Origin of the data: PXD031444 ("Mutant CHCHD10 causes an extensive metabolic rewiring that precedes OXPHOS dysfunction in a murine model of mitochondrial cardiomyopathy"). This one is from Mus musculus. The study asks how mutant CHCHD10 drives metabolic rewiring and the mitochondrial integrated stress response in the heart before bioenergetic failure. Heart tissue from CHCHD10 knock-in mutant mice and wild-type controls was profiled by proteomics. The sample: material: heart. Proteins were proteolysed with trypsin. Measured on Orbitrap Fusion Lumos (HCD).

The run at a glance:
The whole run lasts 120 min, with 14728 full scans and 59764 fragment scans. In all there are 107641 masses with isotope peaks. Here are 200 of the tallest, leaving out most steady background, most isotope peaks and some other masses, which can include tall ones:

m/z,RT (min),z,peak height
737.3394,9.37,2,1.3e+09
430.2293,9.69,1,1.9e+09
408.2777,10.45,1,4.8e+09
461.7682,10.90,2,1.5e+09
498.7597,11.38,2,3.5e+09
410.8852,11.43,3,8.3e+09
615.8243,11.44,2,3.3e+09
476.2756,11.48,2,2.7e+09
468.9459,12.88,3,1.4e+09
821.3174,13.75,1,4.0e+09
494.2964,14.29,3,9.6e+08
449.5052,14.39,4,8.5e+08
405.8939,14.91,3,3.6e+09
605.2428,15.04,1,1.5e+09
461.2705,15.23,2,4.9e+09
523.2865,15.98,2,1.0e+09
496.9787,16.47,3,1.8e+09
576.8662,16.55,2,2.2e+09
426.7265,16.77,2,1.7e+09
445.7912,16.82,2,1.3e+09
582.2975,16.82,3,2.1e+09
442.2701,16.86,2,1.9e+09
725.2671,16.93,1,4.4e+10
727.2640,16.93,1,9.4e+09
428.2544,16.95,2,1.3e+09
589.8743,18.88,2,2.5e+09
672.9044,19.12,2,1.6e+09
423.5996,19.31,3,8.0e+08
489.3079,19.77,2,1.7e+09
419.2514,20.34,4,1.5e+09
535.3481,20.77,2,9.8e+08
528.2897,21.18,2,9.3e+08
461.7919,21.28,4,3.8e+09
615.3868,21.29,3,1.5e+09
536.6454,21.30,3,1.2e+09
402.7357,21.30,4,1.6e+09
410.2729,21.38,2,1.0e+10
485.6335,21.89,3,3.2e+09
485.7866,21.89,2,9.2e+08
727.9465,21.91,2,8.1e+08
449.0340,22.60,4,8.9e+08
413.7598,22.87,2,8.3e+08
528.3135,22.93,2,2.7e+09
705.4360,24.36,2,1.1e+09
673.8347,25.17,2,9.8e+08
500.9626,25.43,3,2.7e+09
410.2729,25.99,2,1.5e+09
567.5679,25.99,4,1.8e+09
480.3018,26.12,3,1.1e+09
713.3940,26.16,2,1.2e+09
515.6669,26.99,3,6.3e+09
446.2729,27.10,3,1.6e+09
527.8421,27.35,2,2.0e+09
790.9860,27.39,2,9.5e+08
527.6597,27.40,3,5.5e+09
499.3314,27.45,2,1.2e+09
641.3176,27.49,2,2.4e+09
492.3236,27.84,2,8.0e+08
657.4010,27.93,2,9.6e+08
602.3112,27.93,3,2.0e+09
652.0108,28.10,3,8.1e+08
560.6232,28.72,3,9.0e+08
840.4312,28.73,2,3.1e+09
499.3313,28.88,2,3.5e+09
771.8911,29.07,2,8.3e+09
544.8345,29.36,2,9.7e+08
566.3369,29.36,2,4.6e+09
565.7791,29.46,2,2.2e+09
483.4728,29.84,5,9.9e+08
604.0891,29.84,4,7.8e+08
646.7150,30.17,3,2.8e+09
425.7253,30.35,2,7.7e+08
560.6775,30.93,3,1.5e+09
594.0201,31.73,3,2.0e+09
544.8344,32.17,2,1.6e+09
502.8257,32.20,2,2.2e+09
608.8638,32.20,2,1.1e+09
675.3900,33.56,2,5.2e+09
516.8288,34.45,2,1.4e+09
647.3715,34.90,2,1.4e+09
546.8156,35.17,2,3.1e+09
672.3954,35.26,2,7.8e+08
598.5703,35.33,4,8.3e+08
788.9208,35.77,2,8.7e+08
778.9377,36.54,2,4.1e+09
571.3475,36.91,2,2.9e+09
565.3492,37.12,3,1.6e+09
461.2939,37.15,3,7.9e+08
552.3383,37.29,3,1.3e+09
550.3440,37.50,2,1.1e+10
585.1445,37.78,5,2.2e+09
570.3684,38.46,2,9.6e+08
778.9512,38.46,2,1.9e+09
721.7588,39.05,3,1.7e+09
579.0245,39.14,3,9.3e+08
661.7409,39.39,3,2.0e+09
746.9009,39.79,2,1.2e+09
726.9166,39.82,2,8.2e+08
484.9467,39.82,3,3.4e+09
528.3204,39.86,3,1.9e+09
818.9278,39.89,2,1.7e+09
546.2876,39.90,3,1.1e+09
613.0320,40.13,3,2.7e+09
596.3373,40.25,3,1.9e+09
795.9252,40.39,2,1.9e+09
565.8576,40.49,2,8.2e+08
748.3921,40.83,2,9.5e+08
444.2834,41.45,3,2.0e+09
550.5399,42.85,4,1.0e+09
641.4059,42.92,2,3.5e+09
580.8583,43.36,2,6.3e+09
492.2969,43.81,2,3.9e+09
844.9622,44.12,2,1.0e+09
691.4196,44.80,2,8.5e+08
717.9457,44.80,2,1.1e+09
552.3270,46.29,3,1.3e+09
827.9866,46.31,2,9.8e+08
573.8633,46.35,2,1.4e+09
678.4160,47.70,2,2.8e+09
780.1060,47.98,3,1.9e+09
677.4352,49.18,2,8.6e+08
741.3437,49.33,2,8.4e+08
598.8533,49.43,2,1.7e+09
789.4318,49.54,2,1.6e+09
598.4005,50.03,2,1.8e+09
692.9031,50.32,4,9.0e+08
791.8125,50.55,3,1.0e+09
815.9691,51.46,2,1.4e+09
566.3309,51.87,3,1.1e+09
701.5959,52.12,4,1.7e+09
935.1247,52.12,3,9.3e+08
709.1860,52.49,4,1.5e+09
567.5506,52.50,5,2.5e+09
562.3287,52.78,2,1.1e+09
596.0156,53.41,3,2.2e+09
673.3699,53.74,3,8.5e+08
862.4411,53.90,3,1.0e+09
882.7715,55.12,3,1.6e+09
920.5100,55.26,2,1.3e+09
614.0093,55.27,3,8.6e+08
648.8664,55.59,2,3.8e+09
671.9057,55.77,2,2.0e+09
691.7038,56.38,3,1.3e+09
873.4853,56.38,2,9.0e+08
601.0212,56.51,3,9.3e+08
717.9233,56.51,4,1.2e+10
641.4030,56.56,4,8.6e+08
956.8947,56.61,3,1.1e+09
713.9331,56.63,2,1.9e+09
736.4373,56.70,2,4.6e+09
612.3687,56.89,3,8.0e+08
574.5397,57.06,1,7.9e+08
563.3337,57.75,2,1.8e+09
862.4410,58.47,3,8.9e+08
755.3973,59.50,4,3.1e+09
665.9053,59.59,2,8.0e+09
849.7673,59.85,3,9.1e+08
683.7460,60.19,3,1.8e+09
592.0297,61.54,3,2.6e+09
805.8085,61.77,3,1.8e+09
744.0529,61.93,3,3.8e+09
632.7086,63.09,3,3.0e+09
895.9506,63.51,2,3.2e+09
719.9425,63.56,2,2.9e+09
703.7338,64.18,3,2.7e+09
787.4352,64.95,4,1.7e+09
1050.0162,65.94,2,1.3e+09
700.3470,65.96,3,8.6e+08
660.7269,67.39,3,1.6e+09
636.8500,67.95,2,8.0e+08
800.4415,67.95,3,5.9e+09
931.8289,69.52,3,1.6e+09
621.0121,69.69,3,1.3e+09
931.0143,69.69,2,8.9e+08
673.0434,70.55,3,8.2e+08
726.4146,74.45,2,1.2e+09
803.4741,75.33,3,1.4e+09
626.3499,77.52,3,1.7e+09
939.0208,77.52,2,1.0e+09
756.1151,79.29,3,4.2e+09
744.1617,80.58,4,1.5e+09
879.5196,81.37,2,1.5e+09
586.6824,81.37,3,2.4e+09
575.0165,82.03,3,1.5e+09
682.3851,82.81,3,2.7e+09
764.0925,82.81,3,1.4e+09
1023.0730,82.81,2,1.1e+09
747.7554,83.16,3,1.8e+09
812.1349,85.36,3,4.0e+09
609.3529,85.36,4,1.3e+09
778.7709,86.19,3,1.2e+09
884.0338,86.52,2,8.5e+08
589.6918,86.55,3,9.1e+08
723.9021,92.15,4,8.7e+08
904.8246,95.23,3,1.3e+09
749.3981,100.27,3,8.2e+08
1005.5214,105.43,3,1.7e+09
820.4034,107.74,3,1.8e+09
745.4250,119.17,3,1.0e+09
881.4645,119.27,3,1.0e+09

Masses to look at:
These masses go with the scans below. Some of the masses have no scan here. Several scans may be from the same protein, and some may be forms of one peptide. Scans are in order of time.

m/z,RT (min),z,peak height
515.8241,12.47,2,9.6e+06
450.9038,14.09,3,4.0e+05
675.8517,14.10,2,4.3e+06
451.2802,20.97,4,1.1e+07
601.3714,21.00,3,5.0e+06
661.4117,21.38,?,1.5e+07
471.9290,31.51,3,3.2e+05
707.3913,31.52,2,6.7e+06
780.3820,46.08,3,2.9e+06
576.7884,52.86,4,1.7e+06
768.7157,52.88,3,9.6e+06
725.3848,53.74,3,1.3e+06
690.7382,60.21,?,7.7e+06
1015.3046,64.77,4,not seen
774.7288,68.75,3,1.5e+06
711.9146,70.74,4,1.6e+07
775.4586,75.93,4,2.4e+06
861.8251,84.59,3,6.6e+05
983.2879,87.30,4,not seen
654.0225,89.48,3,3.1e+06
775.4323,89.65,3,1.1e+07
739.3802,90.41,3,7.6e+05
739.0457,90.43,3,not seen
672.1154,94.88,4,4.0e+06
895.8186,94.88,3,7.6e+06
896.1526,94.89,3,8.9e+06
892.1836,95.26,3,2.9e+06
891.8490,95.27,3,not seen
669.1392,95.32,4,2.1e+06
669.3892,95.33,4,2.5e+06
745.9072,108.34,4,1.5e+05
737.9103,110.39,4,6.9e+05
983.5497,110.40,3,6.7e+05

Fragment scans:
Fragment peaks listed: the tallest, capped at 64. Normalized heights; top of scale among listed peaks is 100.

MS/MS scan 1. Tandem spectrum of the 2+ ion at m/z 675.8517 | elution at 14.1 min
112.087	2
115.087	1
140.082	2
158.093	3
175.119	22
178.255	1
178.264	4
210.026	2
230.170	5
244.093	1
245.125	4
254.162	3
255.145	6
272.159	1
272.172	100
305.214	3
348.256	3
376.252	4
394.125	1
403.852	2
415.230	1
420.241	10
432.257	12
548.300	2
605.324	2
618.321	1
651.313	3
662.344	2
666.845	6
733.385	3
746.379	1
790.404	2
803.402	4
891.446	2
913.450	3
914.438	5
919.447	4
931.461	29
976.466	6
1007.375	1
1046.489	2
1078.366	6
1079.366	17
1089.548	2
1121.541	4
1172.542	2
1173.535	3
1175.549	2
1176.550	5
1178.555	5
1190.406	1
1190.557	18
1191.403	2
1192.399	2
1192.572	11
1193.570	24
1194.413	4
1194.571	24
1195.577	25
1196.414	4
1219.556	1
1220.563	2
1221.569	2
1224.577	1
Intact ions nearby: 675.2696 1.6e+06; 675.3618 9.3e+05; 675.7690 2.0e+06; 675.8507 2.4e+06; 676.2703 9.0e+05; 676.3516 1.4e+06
Ranked matches: {"(+304.21)-DQGGAGEGLSR": "near certain, 99%"}
Peak annotations:
112.087  immonium R-NH3
158.093  y1-NH3
175.119  y1
244.093  int GEG
245.125  y2-NH3
305.214  cleaved tag
415.230  y4-NH3
420.241  b1
432.257  y4
548.300  b2
605.324  b3
618.321  y6
662.344  b4
666.845  precursor-H2O++
733.385  b5
746.379  y8
790.404  b6
803.402  y9
891.446  a7
913.450  y10-H2O
914.438  y10-NH3
919.447  b7
931.461  y10
976.466  b8
1089.548  b9

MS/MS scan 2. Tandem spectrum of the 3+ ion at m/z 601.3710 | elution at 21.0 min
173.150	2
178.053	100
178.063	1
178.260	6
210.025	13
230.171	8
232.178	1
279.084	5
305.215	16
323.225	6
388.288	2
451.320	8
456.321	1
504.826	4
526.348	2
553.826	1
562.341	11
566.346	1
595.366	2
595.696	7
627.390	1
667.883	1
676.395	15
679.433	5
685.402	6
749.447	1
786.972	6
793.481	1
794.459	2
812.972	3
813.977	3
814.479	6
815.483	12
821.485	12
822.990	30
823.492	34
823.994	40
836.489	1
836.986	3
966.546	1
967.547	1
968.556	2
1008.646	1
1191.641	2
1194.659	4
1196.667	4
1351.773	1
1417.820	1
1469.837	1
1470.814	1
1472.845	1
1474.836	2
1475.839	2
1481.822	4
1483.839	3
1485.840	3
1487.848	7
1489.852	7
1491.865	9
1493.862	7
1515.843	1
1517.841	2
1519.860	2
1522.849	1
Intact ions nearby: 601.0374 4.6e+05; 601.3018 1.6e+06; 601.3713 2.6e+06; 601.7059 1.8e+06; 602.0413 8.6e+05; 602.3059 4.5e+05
Ranked matches: {"(+304.21)-K(+304.21)RDDLDK(+304.21)": "very likely, 90%"}
Peak annotations:
305.215  cleaved tag
451.320  y1
504.826  b3++
553.826  b4-NH3++
562.341  b4++
566.346  y2
595.366  precursor-H2O+++
595.696  precursor-NH3+++
667.883  b6-NH3++
676.395  b6++
679.433  y3
794.459  y4
1008.646  b3
1351.773  b6

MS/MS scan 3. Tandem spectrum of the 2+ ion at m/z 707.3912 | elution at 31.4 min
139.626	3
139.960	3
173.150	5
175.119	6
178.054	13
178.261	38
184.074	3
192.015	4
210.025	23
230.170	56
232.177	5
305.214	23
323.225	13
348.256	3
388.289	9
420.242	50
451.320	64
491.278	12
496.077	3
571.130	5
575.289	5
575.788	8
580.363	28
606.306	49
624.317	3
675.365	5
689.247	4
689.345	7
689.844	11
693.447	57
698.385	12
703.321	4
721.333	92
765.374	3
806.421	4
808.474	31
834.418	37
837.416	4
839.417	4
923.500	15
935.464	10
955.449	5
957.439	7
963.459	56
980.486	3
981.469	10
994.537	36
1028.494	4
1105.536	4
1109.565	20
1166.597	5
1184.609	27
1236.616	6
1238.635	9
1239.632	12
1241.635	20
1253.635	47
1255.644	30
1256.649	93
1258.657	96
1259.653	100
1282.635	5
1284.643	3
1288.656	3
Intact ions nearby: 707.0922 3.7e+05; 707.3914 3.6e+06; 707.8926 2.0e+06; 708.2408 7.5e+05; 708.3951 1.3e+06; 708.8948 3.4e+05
Ranked matches: {"(+304.21)-DADDLEK(+304.21)": "near certain, 99%"}
Peak annotations:
305.214  cleaved tag
420.242  b1
451.320  y1
491.278  b2
580.363  y2
606.306  b3
693.447  y3
698.385  precursor-H2O++
703.321  b4-H2O
721.333  b4
806.421  a5
808.474  y4
834.418  b5
923.500  y5
935.464  a6
963.459  b6
994.537  y6

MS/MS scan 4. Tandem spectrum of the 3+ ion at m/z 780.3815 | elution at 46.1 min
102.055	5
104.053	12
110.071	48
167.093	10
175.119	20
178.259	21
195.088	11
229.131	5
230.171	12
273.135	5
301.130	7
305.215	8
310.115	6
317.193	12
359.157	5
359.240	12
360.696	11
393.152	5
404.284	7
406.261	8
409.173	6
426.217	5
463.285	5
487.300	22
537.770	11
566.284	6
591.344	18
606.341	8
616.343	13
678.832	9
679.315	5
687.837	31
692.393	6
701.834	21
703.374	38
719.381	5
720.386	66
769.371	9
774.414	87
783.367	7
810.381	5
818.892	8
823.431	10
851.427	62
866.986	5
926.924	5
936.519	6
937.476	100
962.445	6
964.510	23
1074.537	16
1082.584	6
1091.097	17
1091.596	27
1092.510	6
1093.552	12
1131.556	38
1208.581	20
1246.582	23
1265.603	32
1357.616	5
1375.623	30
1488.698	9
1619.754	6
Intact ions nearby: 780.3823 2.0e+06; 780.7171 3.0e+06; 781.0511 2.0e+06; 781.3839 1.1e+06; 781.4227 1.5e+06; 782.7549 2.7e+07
Ranked matches: {"(+304.21)-TGQEMIEDGHYASEAVAAR": "near certain, 99%"}
Peak annotations:
102.055  immonium E
104.053  immonium M
110.071  immonium H
167.093  int GH-CO
175.119  y1
195.088  int GH
229.131  y2-NH3
273.135  int HY-CO
301.130  int HY
305.215  cleaved tag
310.115  int DGH
317.193  y3
359.157  int ASEA
406.261  b1
463.285  b2
487.300  y5
537.770  y10++
566.284  y11++
591.344  b3
616.343  y6
679.315  y13-H2O++
692.393  a4
701.834  b10++
703.374  y7
720.386  b4
774.414  y8
783.367  b11++
810.381  y15++
818.892  b12++
823.431  a5
851.427  b5
926.924  b14++
936.519  a6
937.476  y9
962.445  b15++
964.510  b6
1074.537  y10
1093.552  b7
1131.556  y11
1208.581  b8
1246.582  y12
1265.603  b9
1357.616  y13-H2O
1375.623  y13
1488.698  y14
1619.754  y15

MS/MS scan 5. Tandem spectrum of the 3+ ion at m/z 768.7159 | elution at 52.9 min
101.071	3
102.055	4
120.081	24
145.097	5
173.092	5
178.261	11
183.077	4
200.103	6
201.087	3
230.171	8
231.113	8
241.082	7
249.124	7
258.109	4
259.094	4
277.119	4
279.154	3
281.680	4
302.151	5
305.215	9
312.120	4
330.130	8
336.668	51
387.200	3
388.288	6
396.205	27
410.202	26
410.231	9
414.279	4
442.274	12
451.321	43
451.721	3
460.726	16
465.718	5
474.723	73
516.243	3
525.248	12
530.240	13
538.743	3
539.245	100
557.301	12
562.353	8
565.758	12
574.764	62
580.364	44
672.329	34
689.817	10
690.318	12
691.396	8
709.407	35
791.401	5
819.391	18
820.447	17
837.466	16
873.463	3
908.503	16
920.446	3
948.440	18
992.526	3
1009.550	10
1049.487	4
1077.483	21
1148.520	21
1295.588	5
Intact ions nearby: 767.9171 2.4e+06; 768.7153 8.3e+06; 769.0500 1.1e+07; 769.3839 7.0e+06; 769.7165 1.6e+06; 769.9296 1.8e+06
Ranked matches: {"(+304.21)-HDDFEEAFTAQEEK(+304.21)": "near certain, 99%"}
Peak annotations:
101.071  immonium Q
102.055  immonium E
120.081  immonium F
145.097  int TA-CO
173.092  int TA
183.077  int EA-H2O
200.103  int AQ
201.087  int EA
231.113  int FT-H2O
241.082  int EE-H2O
249.124  int FT
258.109  int QE
259.094  int EE
277.119  int FE
279.154  b2++
281.680  y2-H2O++
305.215  cleaved tag
312.120  int EEA-H2O
330.130  int EEA
336.668  b3++
410.202  b4++
410.231  y4-H2O++
414.279  a1
442.274  b1
451.321  y1
465.718  b5-H2O++
474.723  b5++
530.240  b6-H2O++
539.245  b6++
557.301  b2
562.353  y2-H2O
565.758  b7-H2O++
574.764  b7++
580.364  y2
672.329  b3
689.817  b9-H2O++
690.318  b9-H2O++ 13C
691.396  y3-H2O
709.407  y3
791.401  a4
819.391  b4
837.466  y4
908.503  y5
920.446  a5
948.440  b5
992.526  y6-NH3
1009.550  y6
1049.487  a6
1077.483  b6
1148.520  b7
1295.588  b8

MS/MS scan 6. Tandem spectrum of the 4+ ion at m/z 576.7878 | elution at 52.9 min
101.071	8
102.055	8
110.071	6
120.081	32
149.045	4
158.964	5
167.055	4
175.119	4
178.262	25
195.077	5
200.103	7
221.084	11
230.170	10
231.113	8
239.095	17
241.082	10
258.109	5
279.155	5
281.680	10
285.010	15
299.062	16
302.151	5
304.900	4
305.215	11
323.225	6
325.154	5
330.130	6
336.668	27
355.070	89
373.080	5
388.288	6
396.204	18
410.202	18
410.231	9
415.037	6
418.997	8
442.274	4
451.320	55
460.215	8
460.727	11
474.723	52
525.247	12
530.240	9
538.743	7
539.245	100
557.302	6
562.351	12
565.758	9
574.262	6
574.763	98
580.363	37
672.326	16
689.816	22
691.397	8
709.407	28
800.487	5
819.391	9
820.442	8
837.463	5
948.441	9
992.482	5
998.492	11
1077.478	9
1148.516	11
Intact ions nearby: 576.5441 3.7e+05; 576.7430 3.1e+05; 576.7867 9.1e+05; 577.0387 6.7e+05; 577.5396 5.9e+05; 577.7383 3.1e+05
The same neutral mass as scan 5, in a different charge state and at about the same time. The peaks in common include that scan's b6, b6++, b7, b7++, y1, y2, y3 and y4.
Ranked matches: {"(+304.21)-HDDFEEAFTAQEEK(+304.21)": "near certain, 99%"}
Peak annotations:
101.071  immonium Q
102.055  immonium E
110.071  immonium H
120.081  immonium F
200.103  int AQ
258.109  int QE
279.155  b2++
281.680  y2-H2O++
305.215  cleaved tag
330.130  int EEA
336.668  b3++
410.202  b4++
410.231  y4-H2O++
442.274  b1
451.320  y1
474.723  b5++
530.240  b6-H2O++
539.245  b6++
557.302  b2
562.351  y2-H2O
565.758  b7-H2O++
574.763  b7++
580.363  y2
672.326  b3
689.816  b9-H2O++
691.397  y3-H2O
709.407  y3
819.391  b4
820.442  y4-NH3
837.463  y4
948.441  b5
1077.478  b6
1148.516  b7

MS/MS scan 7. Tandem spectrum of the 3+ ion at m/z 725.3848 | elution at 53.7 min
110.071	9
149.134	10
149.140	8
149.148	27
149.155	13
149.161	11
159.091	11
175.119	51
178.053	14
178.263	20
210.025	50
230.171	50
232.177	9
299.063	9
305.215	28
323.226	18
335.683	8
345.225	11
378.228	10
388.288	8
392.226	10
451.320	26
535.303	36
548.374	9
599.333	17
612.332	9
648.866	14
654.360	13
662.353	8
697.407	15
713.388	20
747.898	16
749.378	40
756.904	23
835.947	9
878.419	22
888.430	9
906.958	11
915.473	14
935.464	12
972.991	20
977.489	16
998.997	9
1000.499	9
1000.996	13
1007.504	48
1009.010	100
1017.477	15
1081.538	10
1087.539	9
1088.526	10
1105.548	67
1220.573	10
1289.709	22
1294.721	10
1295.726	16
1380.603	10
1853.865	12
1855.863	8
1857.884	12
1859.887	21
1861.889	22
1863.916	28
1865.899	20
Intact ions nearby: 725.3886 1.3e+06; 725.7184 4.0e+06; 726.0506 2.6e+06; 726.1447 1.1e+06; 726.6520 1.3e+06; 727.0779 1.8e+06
Ranked matches: {"(+304.21)-GK(+304.21)C(+57.02)DQVESWMVAR": "near certain, 99%"}
Peak annotations:
159.091  immonium W
175.119  y1
305.215  cleaved tag
345.225  y3
535.303  b4++
599.333  b5++
648.866  b6++
713.388  b7++
747.898  b8-H2O++
749.378  y6
756.904  b8++
878.419  y7
906.958  y12++
977.489  y8
1087.539  y9-H2O
1088.526  y9-NH3
1105.548  y9
1220.573  y10
1380.603  y11

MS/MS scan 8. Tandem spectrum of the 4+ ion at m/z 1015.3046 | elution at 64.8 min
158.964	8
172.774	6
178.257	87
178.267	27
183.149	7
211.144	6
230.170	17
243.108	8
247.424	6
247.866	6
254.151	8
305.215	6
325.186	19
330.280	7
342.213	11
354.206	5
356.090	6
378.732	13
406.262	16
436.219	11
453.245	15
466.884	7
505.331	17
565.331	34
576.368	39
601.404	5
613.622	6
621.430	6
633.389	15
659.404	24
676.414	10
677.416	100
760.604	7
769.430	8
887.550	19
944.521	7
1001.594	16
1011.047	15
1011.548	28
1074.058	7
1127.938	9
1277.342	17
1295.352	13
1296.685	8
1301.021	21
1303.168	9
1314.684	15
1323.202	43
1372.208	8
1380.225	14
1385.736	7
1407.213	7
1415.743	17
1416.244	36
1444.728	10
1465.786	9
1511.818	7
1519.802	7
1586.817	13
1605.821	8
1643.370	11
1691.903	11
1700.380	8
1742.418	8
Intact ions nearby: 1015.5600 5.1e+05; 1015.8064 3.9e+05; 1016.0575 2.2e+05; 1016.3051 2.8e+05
Ranked matches: {"(+304.21)-TVATPLNQVANPNSAIFGGARPREEVVQK(+304.21)EQE": "very likely, 90%"}
Peak annotations:
305.215  cleaved tag
325.186  int PLN
406.262  b1
453.245  int PLNQ
505.331  b2
576.368  b3
659.404  b4-H2O
677.416  b4
887.550  b6
1001.594  b7
1011.047  precursor-NH3++++
1127.938  y28+++
1314.684  y21-NH3++
1323.202  y21++
1380.225  y22++
1415.743  y23++
1416.244  y23++ 13C

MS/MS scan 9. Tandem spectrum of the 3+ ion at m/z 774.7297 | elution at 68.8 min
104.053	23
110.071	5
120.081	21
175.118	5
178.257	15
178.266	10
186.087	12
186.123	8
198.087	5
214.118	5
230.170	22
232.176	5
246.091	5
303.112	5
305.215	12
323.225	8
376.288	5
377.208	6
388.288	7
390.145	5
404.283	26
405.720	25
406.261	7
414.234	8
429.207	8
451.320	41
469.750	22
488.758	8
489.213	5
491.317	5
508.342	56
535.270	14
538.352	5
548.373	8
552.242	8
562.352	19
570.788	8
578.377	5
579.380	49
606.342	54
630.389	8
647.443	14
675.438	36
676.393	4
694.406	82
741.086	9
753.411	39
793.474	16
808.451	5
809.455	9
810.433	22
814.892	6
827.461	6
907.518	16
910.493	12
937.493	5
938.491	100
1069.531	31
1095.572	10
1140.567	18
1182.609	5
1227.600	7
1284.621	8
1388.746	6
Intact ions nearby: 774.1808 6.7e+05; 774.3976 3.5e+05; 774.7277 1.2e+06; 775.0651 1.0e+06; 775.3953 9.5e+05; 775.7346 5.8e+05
Ranked matches: {"(+304.21)-VSDFGQMASGMNVDAGK(+304.21)": "near certain, 99%"}
Peak annotations:
104.053  immonium M
120.081  immonium F
186.087  int GQ
186.123  int NV-CO
214.118  int NV
246.091  int MN
303.112  int GMN
305.215  cleaved tag
376.288  a1
390.145  int SGMN
404.283  b1
451.320  y1
491.317  b2
508.342  y2
562.352  y3-NH3
579.380  y3
606.342  b3
676.393  y4-H2O
694.406  y4
753.411  b4
793.474  y5
810.433  b5
907.518  y6
910.493  a6
938.491  b6
1069.531  b7
1095.572  y8
1140.567  b8
1182.609  y9
1227.600  b9
1284.621  b10

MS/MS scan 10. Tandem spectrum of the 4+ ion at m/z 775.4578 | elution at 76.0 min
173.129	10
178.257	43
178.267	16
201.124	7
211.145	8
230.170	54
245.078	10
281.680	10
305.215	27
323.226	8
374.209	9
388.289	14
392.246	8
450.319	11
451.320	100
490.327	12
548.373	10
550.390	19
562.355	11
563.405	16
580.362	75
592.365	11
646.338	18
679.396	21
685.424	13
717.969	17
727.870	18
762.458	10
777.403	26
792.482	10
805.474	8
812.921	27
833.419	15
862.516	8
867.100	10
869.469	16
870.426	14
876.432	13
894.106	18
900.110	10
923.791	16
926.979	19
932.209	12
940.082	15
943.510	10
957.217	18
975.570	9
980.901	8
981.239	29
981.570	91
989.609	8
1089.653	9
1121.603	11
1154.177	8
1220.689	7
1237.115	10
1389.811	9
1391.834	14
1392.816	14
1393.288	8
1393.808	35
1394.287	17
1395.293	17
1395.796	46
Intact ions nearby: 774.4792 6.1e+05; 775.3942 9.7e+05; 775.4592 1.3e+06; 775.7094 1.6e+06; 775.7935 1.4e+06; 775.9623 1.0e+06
Ranked matches: {"(+304.21)-STVSIEEAVAK(+304.21)K(+304.21)EESFK(+304.21)": "near certain, 99%"}
Peak annotations:
305.215  cleaved tag
392.246  b1
451.320  y1
592.365  b3
679.396  b4
685.424  y3
762.458  b13+++
792.482  b5
805.474  b14+++
862.516  b11++
940.082  y8++
943.510  y5
989.609  y9++
1089.653  y11++
1121.603  b8
1154.177  y12++

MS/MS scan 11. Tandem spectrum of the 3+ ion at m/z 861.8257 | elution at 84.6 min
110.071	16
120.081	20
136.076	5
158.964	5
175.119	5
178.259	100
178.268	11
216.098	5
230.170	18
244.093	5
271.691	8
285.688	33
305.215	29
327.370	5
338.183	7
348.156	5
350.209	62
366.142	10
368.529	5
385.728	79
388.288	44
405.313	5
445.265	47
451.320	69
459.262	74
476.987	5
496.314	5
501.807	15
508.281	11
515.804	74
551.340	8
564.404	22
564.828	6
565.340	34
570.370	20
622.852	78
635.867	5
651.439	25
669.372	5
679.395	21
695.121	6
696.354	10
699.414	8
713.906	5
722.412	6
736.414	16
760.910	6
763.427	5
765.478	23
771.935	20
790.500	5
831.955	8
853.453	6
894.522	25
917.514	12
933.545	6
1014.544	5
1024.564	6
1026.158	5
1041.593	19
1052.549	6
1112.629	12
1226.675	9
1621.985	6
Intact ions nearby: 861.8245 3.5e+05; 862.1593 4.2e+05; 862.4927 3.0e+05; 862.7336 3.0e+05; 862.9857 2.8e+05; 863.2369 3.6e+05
Ranked matches: {"(+304.21)-KHEAFLVDLNAFENSIK(+304.21)": "very likely, 90%"}
Peak annotations:
110.071  immonium H
120.081  immonium F
216.098  int EN-CO
244.093  int EN
285.688  b2++
305.215  cleaved tag
348.156  int EAF
350.209  b3++
385.728  b4++
405.313  a1
451.320  y1
459.262  b5++
515.804  b6++
564.404  y2
565.340  b7++
570.370  b2
622.852  b8++
651.439  y3
679.395  b9++
699.414  b3
736.414  b10++
763.427  b11-NH3++
765.478  y4
771.935  b11++
894.522  y5
917.514  b5
1024.564  y6-NH3
1041.593  y6
1112.629  y7
1226.675  y8

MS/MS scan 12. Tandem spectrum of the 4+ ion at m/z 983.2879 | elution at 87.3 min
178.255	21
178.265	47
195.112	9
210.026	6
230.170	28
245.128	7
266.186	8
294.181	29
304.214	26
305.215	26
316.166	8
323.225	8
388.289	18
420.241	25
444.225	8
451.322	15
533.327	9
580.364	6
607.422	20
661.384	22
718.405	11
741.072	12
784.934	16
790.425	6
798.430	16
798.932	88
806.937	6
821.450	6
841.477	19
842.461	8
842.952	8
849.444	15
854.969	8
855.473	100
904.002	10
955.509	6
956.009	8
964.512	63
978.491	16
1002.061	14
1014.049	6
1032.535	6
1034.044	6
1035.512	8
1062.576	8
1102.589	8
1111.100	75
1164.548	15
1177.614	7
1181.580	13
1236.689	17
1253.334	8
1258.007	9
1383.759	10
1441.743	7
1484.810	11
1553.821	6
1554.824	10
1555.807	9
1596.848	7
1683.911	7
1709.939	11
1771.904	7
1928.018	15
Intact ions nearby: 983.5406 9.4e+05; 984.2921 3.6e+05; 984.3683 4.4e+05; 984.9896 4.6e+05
Ranked matches: {"(+304.21)-DLQGMEGEK(+304.21)LPPVPFAQTFGTNLEDRK(+304.21)": "near certain, 99%"}
Peak annotations:
195.112  int PP
245.128  int PF
294.181  int PPV
304.214  y2++
305.215  cleaved tag
316.166  int PFA
420.241  b1
444.225  int PFAQ
451.322  y1
533.327  b2
607.422  y2
661.384  b3
718.405  b4
741.072  y17+++
790.425  b9-NH3++
798.932  b9++
806.937  y11++
821.450  a5
842.461  y12++
849.444  b5
855.473  b10++
904.002  b11++
955.509  y14-H2O++
956.009  y14-NH3++
964.512  y14++
978.491  b6
1002.061  b13++
1014.049  y15++
1035.512  b7
1062.576  y16++
1102.589  y17-NH3++
1111.100  y17++
1164.548  b8
1236.689  y8
1383.759  y9
1484.810  y10
1596.848  b9
1683.911  y12
1709.939  b10
1928.018  y14

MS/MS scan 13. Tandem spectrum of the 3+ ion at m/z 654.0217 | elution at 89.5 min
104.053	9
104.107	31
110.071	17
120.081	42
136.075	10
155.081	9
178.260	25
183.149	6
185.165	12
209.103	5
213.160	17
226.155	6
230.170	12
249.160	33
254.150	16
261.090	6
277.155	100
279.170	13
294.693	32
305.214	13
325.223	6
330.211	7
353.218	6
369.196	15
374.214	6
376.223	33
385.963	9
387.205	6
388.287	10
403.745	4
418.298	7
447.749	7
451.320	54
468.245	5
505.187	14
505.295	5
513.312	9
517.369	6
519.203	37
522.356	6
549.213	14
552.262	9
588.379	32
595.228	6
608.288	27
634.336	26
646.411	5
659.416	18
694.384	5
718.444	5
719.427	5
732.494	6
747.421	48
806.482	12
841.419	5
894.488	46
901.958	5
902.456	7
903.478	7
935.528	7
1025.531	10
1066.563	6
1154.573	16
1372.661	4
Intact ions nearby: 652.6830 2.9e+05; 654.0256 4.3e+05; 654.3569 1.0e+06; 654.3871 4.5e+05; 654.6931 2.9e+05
Ranked matches: {"(+304.21)-AEELFMEFAHK(+304.21)": "near certain, 99%"}
Peak annotations:
104.053  immonium M
110.071  immonium H
120.081  immonium F
294.693  y2++
305.214  cleaved tag
330.211  y3++
403.745  y4++
451.320  y1
505.295  b2
588.379  y2
634.336  b3
659.416  y3
719.427  a4
747.421  b4
806.482  y4
894.488  b5
935.528  y5
1025.531  b6
1066.563  y6
1154.573  b7

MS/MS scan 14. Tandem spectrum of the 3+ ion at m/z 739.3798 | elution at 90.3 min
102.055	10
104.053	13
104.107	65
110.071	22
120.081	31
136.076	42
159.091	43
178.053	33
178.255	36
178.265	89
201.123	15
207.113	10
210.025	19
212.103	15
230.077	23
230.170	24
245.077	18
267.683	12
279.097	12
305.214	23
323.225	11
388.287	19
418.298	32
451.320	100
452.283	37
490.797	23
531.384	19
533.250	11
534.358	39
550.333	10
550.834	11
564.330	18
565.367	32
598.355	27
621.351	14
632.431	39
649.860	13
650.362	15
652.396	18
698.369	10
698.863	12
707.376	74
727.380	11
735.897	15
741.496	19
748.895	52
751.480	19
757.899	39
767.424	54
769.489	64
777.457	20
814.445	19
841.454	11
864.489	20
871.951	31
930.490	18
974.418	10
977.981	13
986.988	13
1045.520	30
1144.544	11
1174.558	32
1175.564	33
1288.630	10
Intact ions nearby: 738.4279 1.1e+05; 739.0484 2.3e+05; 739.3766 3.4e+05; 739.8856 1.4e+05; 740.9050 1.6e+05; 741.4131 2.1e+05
Ranked matches: {"(+304.21)-FLSDYDELSGWM(+15.99)K(+304.21) with an M+1 precursor": "near certain, 98%"}
Peak annotations:
102.055  immonium E
104.053  immonium M
120.081  immonium F
136.076  immonium Y
159.091  immonium W
305.214  cleaved tag
451.320  y1
452.283  b1
534.358  y2-CH4SO
565.367  b2
598.355  y2
652.396  b3
767.424  b4
777.457  y4-CH4SO
841.454  y4
864.489  y5-CH4SO
930.490  b5
1045.520  b6
1174.558  b7
1175.564  b7 13C

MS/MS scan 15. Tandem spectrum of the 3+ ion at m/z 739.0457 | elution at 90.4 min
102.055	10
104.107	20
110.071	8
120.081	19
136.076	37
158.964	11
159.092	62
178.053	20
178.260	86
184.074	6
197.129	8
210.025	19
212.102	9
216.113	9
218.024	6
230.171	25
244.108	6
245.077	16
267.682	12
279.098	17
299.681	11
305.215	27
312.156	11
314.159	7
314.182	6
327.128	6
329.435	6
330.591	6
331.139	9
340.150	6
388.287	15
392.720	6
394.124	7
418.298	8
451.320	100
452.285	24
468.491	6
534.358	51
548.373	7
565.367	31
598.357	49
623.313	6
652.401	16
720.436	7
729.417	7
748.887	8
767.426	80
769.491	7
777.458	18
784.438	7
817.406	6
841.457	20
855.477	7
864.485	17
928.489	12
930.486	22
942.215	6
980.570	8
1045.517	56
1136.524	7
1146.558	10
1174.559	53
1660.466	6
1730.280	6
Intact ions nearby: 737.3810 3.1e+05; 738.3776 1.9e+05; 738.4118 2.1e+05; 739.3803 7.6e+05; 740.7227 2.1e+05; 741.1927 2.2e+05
Ranked matches: {"(+304.21)-FLSDYDELSGWM(+15.99)K(+304.21)": "near certain, 99%"}
Peak annotations:
102.055  immonium E
120.081  immonium F
136.076  immonium Y
159.092  immonium W
216.113  int GW-CO
244.108  int GW
245.077  int DE
267.682  y2-CH4SO++
279.098  int DY
299.681  y2++
305.215  cleaved tag
331.139  int SGW
392.720  y3++
394.124  int DYD
451.320  y1
452.285  b1
534.358  y2-CH4SO
565.367  b2
598.357  y2
652.401  b3
720.436  y3-CH4SO
767.426  b4
777.458  y4-CH4SO
784.438  y3
841.457  y4
864.485  y5-CH4SO
928.489  y5
930.486  b5
1045.517  b6
1146.558  a7
1174.559  b7

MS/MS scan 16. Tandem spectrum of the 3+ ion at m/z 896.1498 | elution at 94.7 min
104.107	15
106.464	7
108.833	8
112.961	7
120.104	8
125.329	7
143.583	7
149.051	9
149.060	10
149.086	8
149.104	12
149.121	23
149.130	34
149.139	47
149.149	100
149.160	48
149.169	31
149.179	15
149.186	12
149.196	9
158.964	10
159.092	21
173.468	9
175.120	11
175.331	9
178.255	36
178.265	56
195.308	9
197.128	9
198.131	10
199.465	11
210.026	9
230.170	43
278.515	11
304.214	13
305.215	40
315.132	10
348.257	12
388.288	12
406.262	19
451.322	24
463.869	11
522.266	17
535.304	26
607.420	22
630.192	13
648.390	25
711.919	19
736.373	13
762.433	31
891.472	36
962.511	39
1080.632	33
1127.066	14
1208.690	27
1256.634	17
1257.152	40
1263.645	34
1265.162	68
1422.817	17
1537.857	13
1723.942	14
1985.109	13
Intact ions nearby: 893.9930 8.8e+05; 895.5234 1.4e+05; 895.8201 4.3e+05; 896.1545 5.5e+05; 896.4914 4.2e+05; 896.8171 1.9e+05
Ranked matches: {"(+304.21)-TELNEAWDTLQGLTSDRK(+304.21) with an M+1 precursor": "near certain, 99%"}
Peak annotations:
159.092  immonium W
304.214  y2++
305.215  cleaved tag
315.132  int NEA
406.262  b1
451.322  y1
535.304  b2
607.420  y2
648.390  b3
711.919  y10++
762.433  b4
891.472  b5
962.511  b6
1080.632  y7
1208.690  y8
1422.817  y10
1537.857  y11
1723.942  y12

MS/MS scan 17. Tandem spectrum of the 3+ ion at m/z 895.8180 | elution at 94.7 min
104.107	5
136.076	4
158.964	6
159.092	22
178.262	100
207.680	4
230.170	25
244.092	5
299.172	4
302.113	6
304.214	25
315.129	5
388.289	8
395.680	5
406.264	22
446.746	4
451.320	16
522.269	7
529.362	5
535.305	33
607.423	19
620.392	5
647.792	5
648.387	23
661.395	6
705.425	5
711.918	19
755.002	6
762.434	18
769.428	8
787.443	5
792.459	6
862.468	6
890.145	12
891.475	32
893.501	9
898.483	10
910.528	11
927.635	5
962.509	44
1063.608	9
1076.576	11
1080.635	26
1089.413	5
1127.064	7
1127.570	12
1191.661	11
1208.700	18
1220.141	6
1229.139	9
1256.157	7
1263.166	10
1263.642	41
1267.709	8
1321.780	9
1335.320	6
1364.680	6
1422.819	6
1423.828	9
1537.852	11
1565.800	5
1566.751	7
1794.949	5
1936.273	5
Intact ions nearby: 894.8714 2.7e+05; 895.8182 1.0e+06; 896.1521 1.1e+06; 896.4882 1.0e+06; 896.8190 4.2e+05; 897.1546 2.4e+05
Ranked matches: {"(+304.21)-TELNEAWDTLQGLTSDRK(+304.21)": "near certain, 99%"}
Peak annotations:
159.092  immonium W
244.092  int NE
299.172  int LQG
302.113  int WD
304.214  y2++
315.129  int NEA
406.264  b1
451.320  y1
535.305  b2
607.423  y2
620.392  a3
648.387  b3
661.395  y9++
705.425  y3-NH3
711.918  y10++
762.434  b4
769.428  y11++
792.459  y4-NH3
862.468  y12++
890.145  precursor-NH3+++
891.475  b5
893.501  y5-NH3
910.528  y5
962.509  b6
1063.608  y7-NH3
1080.635  y7
1191.661  y8-NH3
1208.700  y8
1321.780  y9
1364.680  b9
1422.819  y10
1423.828  y10 13C
1537.852  y11
1794.949  y13

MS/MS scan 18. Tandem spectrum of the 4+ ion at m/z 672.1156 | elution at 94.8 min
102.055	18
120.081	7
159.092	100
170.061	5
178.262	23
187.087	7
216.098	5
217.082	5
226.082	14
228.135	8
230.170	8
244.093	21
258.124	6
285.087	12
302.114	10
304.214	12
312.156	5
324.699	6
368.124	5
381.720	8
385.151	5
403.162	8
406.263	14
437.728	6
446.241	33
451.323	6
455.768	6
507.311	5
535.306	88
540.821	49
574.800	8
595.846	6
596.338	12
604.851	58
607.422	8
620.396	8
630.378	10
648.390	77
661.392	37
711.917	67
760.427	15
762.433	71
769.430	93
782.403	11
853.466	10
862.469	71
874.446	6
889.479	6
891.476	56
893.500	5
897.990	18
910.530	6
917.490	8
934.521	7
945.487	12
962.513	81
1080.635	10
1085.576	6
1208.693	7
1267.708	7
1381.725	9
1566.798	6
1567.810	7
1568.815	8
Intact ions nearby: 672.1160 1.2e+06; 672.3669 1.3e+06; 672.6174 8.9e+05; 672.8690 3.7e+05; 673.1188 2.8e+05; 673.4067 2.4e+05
Same neutral mass as scan 17, at another charge and at about the same time. The peaks in common include that scan's y2++, y5, y7, y8, y9++, y10++, y11++ and y12++.
Ranked matches: {"(+304.21)-TELNEAWDTLQGLTSDRK(+304.21)": "near certain, 99%"}
Peak annotations:
102.055  immonium E
159.092  immonium W
216.098  int NE-CO
217.082  int DT
226.082  int NE-H2O
228.135  int LN
244.093  int NE
258.124  int AW
302.114  int WD
304.214  y2++
385.151  int WDT-H2O
403.162  int WDT
406.263  b1
451.323  y1
455.768  y5++
507.311  a2
535.306  b2
540.821  y7++
595.846  y8-H2O++
596.338  y8-NH3++
604.851  y8++
607.422  y2
620.396  a3
630.378  b3-H2O
648.390  b3
661.392  y9++
711.917  y10++
760.427  y11-H2O++
762.433  b4
769.430  y11++
853.466  y12-H2O++
862.469  y12++
874.446  b5-NH3
889.479  y13-NH3++
891.476  b5
893.500  y5-NH3
897.990  y13++
910.530  y5
934.521  a6
945.487  b6-NH3
962.513  b6
1080.635  y7
1208.693  y8

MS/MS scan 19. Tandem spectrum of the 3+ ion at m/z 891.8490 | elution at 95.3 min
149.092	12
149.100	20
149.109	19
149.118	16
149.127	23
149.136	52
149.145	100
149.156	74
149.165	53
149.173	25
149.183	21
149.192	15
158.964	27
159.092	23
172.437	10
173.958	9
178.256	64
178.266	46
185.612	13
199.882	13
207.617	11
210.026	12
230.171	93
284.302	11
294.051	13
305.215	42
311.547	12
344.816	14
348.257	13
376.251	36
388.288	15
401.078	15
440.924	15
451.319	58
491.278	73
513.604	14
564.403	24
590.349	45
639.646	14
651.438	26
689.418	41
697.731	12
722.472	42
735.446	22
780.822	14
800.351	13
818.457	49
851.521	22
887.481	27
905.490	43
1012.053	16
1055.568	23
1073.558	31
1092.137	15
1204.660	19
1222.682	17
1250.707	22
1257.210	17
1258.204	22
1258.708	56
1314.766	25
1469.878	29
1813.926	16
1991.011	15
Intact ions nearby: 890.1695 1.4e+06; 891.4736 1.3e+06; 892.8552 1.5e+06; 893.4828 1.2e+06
Ranked matches: {"(+304.21)-ADVVESWIGEK(+304.21)EASLK(+304.21)": "near certain, 99%"}
Peak annotations:
159.092  immonium W
305.215  cleaved tag
348.257  a1
376.251  b1
451.319  y1
491.278  b2
564.403  y2
590.349  b3
651.438  y3
689.418  b4
722.472  y4
735.446  y8++
818.457  b5
851.521  y5
887.481  b6-H2O
905.490  b6
1012.053  b13++
1055.568  b14++
1073.558  b7-H2O
1092.137  y14++
1204.660  b8
1469.878  y8

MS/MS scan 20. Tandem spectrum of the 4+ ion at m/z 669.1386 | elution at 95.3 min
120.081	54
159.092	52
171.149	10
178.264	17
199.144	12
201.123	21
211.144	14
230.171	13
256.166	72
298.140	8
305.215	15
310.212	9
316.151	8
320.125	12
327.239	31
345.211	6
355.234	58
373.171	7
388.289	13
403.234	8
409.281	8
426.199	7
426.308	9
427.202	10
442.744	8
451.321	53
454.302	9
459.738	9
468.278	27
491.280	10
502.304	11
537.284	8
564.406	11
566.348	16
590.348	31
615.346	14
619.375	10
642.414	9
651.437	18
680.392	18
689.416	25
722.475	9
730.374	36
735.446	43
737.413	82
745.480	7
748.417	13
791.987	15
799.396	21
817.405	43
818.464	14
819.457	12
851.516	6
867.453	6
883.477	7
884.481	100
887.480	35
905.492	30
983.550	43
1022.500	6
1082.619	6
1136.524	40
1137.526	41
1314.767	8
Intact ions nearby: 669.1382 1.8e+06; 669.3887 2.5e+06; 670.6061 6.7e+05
Same neutral mass as scan 19, at another charge and at about the same time. The peaks in common include that scan's b5, b6, y1, y2, y3, y4, y5 and y8++.
Ranked matches: {"(+304.21)-ADVVESWIGEK(+304.21)EASLK(+304.21)": "near certain, 99%"}
Peak annotations:
159.092  immonium W
298.140  int VES-H2O
305.215  cleaved tag
316.151  int VES
451.321  y1
491.280  b2
564.406  y2
590.348  b3
619.375  int GEK(+304.21)
642.414  y6++
651.437  y3
689.416  b4
722.475  y4
735.446  y8++
748.417  int GEK(+304.21)E
791.987  y9++
818.464  b5
851.516  y5
887.480  b6-H2O
905.492  b6

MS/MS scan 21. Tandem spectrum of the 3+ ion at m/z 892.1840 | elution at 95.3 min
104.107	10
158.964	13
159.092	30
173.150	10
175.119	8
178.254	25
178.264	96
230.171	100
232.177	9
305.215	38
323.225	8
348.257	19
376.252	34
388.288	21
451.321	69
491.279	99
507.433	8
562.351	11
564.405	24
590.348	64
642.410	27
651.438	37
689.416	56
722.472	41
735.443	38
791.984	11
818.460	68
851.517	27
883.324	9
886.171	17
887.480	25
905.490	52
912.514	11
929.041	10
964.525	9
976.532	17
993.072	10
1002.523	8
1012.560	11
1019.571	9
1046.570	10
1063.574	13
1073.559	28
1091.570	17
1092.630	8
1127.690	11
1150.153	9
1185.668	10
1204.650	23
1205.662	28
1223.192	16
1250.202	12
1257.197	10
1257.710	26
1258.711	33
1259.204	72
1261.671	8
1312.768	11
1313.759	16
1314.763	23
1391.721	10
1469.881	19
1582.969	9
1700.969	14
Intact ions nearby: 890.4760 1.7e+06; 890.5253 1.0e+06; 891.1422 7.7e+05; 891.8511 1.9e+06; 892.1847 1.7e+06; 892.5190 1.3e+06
Ranked matches: {"(+304.21)-ADVVESWIGEK(+304.21)EASLK(+304.21) with an M+1 precursor": "near certain, 99%"}
Peak annotations:
159.092  immonium W
305.215  cleaved tag
348.257  a1
376.252  b1
451.321  y1
491.279  b2
562.351  a3
564.405  y2
590.348  b3
642.410  y6++
651.438  y3
689.416  b4
722.472  y4
735.443  y8++
791.984  y9++
818.460  b5
851.517  y5
886.171  precursor-NH3+++
887.480  b6-H2O
905.490  b6
976.532  b12++
993.072  y12++
1046.570  b14-H2O++
1063.574  a7
1073.559  b7-H2O
1091.570  b7
1204.650  b8
1205.662  b8 13C
1261.671  b9
1469.881  y8
1582.969  y9

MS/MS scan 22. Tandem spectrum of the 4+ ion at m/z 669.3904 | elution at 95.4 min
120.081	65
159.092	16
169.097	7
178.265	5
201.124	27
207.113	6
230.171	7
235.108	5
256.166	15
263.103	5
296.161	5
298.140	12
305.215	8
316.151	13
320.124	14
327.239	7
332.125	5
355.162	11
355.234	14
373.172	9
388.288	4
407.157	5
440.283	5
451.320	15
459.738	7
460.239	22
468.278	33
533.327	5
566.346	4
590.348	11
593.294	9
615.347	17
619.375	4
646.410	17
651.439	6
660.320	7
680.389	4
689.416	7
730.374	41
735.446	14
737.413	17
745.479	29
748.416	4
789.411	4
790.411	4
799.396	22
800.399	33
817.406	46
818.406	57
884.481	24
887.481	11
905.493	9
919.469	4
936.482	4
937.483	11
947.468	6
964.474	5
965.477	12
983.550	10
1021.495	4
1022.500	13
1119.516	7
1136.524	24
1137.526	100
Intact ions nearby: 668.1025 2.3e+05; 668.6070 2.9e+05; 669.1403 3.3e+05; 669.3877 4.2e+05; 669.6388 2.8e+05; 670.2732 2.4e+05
Ranked matches: {"(+304.21)-ADVVESWIGEK(+304.21)EASLK(+304.21) with an M+1 precursor": "very likely, 85%"}
Peak annotations:
159.092  immonium W
305.215  cleaved tag
451.320  y1
590.348  b3
651.439  y3
689.416  b4
735.446  y8++
887.481  b6-H2O
905.493  b6

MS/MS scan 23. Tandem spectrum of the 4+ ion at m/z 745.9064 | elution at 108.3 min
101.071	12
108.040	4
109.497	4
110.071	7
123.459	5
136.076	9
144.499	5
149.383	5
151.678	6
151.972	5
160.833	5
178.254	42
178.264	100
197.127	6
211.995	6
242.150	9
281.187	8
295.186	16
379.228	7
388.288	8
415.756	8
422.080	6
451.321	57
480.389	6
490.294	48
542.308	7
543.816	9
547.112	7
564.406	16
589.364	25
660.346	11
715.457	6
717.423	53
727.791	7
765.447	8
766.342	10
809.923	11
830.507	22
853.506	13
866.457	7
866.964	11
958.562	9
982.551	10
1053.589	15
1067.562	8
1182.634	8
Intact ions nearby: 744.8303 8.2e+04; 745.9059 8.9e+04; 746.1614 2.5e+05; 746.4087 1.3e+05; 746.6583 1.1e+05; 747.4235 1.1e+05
Ranked matches: {"(+304.21)-ANVQLQQYLADLHEAEAW(+31.99)IK(+304.21)": "very likely, 90%"}
Peak annotations:
101.071  immonium Q
110.071  immonium H
136.076  immonium Y
242.150  int QL
451.321  y1
490.294  b2
564.406  y2
589.364  b3
660.346  y8++
717.423  b4
765.447  y3-NH3
809.923  y11++
830.507  b5
853.506  y4
866.457  y12++
866.964  y12++ 13C
958.562  b6
982.551  y5
1053.589  y6
1182.634  y7

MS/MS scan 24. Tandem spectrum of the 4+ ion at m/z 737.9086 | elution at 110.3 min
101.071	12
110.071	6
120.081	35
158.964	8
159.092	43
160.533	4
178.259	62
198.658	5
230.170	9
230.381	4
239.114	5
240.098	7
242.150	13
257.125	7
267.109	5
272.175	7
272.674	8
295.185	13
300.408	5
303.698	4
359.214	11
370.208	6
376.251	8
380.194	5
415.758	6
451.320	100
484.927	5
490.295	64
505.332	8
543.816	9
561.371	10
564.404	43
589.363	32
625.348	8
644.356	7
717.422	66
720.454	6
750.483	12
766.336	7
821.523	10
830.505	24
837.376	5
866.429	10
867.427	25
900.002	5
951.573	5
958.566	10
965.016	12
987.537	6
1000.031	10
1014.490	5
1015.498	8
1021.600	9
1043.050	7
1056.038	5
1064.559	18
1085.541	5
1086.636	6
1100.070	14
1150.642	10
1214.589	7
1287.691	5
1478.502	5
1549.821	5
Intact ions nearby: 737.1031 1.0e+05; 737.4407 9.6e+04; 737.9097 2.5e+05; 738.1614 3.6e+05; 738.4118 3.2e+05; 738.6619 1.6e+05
Compared with scan 23, the neutral mass is about 31.99 Da lighter. Recurring here: scan 23's b2, b3, b4, b5, b6, y1 and y2. Shifted by that mass, divided by the ion's charge: that scan's y4 to 821.523, y6 to 1021.600, y7 to 1150.642, y8++ to 644.356.
Ranked matches: {"(+304.21)-ANVQLQQYLADLHEAEAWIK(+304.21)": "near certain, 99%"}
Peak annotations:
101.071  immonium Q
110.071  immonium H
159.092  immonium W
239.114  int HE-CO
242.150  int QL
257.125  int QQ
267.109  int HE
370.208  int QLQ
376.251  b1
380.194  int LHE
451.320  y1
490.295  b2
561.371  a3
564.404  y2
589.363  b3
644.356  y8++
717.422  b4
750.483  y3
821.523  y4
830.505  b5
958.566  b6
1000.031  b15++
1021.600  y6
1056.038  b16-NH3++
1064.559  b16++
1100.070  b17++
1150.642  y7
1287.691  y8

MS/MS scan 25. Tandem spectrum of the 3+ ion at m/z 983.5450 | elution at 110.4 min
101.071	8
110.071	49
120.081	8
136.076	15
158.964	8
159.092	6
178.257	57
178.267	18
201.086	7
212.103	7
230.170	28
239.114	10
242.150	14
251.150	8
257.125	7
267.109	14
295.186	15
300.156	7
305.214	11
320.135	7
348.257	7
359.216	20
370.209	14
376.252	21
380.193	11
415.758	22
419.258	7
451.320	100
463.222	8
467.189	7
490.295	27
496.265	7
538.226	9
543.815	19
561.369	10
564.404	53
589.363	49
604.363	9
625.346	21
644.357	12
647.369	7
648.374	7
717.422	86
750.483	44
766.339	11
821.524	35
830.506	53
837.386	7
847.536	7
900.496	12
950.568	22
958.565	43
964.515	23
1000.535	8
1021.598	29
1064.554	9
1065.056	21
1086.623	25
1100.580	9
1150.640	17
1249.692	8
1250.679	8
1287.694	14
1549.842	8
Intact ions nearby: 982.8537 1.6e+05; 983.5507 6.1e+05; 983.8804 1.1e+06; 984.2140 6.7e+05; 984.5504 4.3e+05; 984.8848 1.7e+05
The same neutral mass as scan 24, in a different charge state and at about the same time. Recurring here: that scan's y1, y2, y3, y4, y6, y7, y8 and y8++.
Ranked matches: {"(+304.21)-ANVQLQQYLADLHEAEAWIK(+304.21)": "near certain, 99%"}
Peak annotations:
101.071  immonium Q
110.071  immonium H
136.076  immonium Y
159.092  immonium W
201.086  int EA
239.114  int HE-CO
242.150  int QL
251.150  int LH
257.125  int QQ
267.109  int HE
300.156  int LAD
305.214  cleaved tag
348.257  a1
370.209  int QLQ
376.252  b1
380.193  int LHE
451.320  y1
463.222  int YLAD
467.189  int HEAE
490.295  b2
561.369  a3
564.404  y2
589.363  b3
644.357  y8++
717.422  b4
750.483  y3
821.524  y4
830.506  b5
950.568  y5
958.565  b6
964.515  b14++
1021.598  y6
1064.554  b16++
1065.056  b16++ 13C
1086.623  b7
1150.640  y7
1249.692  b8
1287.694  y8

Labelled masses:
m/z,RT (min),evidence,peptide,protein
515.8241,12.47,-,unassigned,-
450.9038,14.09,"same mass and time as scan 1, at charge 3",(+304.21)-DQGGAGEGLSR,Map2
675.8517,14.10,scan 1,(+304.21)-DQGGAGEGLSR,Map2
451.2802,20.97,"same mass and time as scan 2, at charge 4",(+304.21)-K(+304.21)RDDLDK(+304.21),Spta1
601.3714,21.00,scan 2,(+304.21)-K(+304.21)RDDLDK(+304.21),Spta1
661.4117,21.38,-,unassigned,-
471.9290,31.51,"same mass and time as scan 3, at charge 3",(+304.21)-DADDLEK(+304.21),Spta1
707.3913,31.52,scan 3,(+304.21)-DADDLEK(+304.21),Spta1
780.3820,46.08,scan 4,(+304.21)-TGQEMIEDGHYASEAVAAR,Spta1
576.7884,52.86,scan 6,(+304.21)-HDDFEEAFTAQEEK(+304.21),Spta1
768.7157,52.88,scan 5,(+304.21)-HDDFEEAFTAQEEK(+304.21),Spta1
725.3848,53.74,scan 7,(+304.21)-GK(+304.21)C(+57.02)DQVESWMVAR,Spta1
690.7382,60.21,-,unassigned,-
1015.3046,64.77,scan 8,(+304.21)-TVATPLNQVANPNSAIFGGARPREEVVQK(+304.21)EQE,Eif4h
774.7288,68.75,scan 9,(+304.21)-VSDFGQMASGMNVDAGK(+304.21),Map2
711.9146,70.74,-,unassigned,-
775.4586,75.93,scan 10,(+304.21)-STVSIEEAVAK(+304.21)K(+304.21)EESFK(+304.21),Map2
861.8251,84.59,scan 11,(+304.21)-KHEAFLVDLNAFENSIK(+304.21),Spta1
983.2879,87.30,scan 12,(+304.21)-DLQGMEGEK(+304.21)LPPVPFAQTFGTNLEDRK(+304.21),Map2
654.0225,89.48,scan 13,(+304.21)-AEELFMEFAHK(+304.21),Spta1
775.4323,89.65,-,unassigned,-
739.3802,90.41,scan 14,(+304.21)-FLSDYDELSGWM(+15.99)K(+304.21) with an M+1 precursor,Spta1
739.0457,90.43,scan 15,(+304.21)-FLSDYDELSGWM(+15.99)K(+304.21),Spta1
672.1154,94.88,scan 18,(+304.21)-TELNEAWDTLQGLTSDRK(+304.21),Spta1
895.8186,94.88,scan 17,(+304.21)-TELNEAWDTLQGLTSDRK(+304.21),Spta1
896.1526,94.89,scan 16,(+304.21)-TELNEAWDTLQGLTSDRK(+304.21) with an M+1 precursor,Spta1
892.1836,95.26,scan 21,(+304.21)-ADVVESWIGEK(+304.21)EASLK(+304.21) with an M+1 precursor,Spta1
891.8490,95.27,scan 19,(+304.21)-ADVVESWIGEK(+304.21)EASLK(+304.21),Spta1
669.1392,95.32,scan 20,(+304.21)-ADVVESWIGEK(+304.21)EASLK(+304.21),Spta1
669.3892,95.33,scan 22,(+304.21)-ADVVESWIGEK(+304.21)EASLK(+304.21) with an M+1 precursor,Spta1
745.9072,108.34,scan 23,(+304.21)-ANVQLQQYLADLHEAEAW(+31.99)IK(+304.21),Spta1
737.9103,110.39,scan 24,(+304.21)-ANVQLQQYLADLHEAEAWIK(+304.21),Spta1
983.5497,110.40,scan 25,(+304.21)-ANVQLQQYLADLHEAEAWIK(+304.21),Spta1

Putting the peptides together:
- Scans 1, 9, 10 and 12: 4 peptides of Microtubule-associated protein 2 (Map2, P20357). These scans cover residues 33-43, 210-236, 444-460 and 1056-1072 of its 1828 residues.
- Scans 2, 3, 4, 5, 6, 7, 11, 13, 14, 15, 16, 17, 18, 19, 20, 21, 22, 23, 24 and 25: 11 peptides of Spectrin alpha chain, erythrocytic 1 (Spta1, P08032). These scans cover residues 60-66, 373-385, 516-529, 641-659, 895-914, 938-954, 1263-1280, 1400-1412, 1433-1439, 1933-1948 and 2037-2047 of its 2415 residues.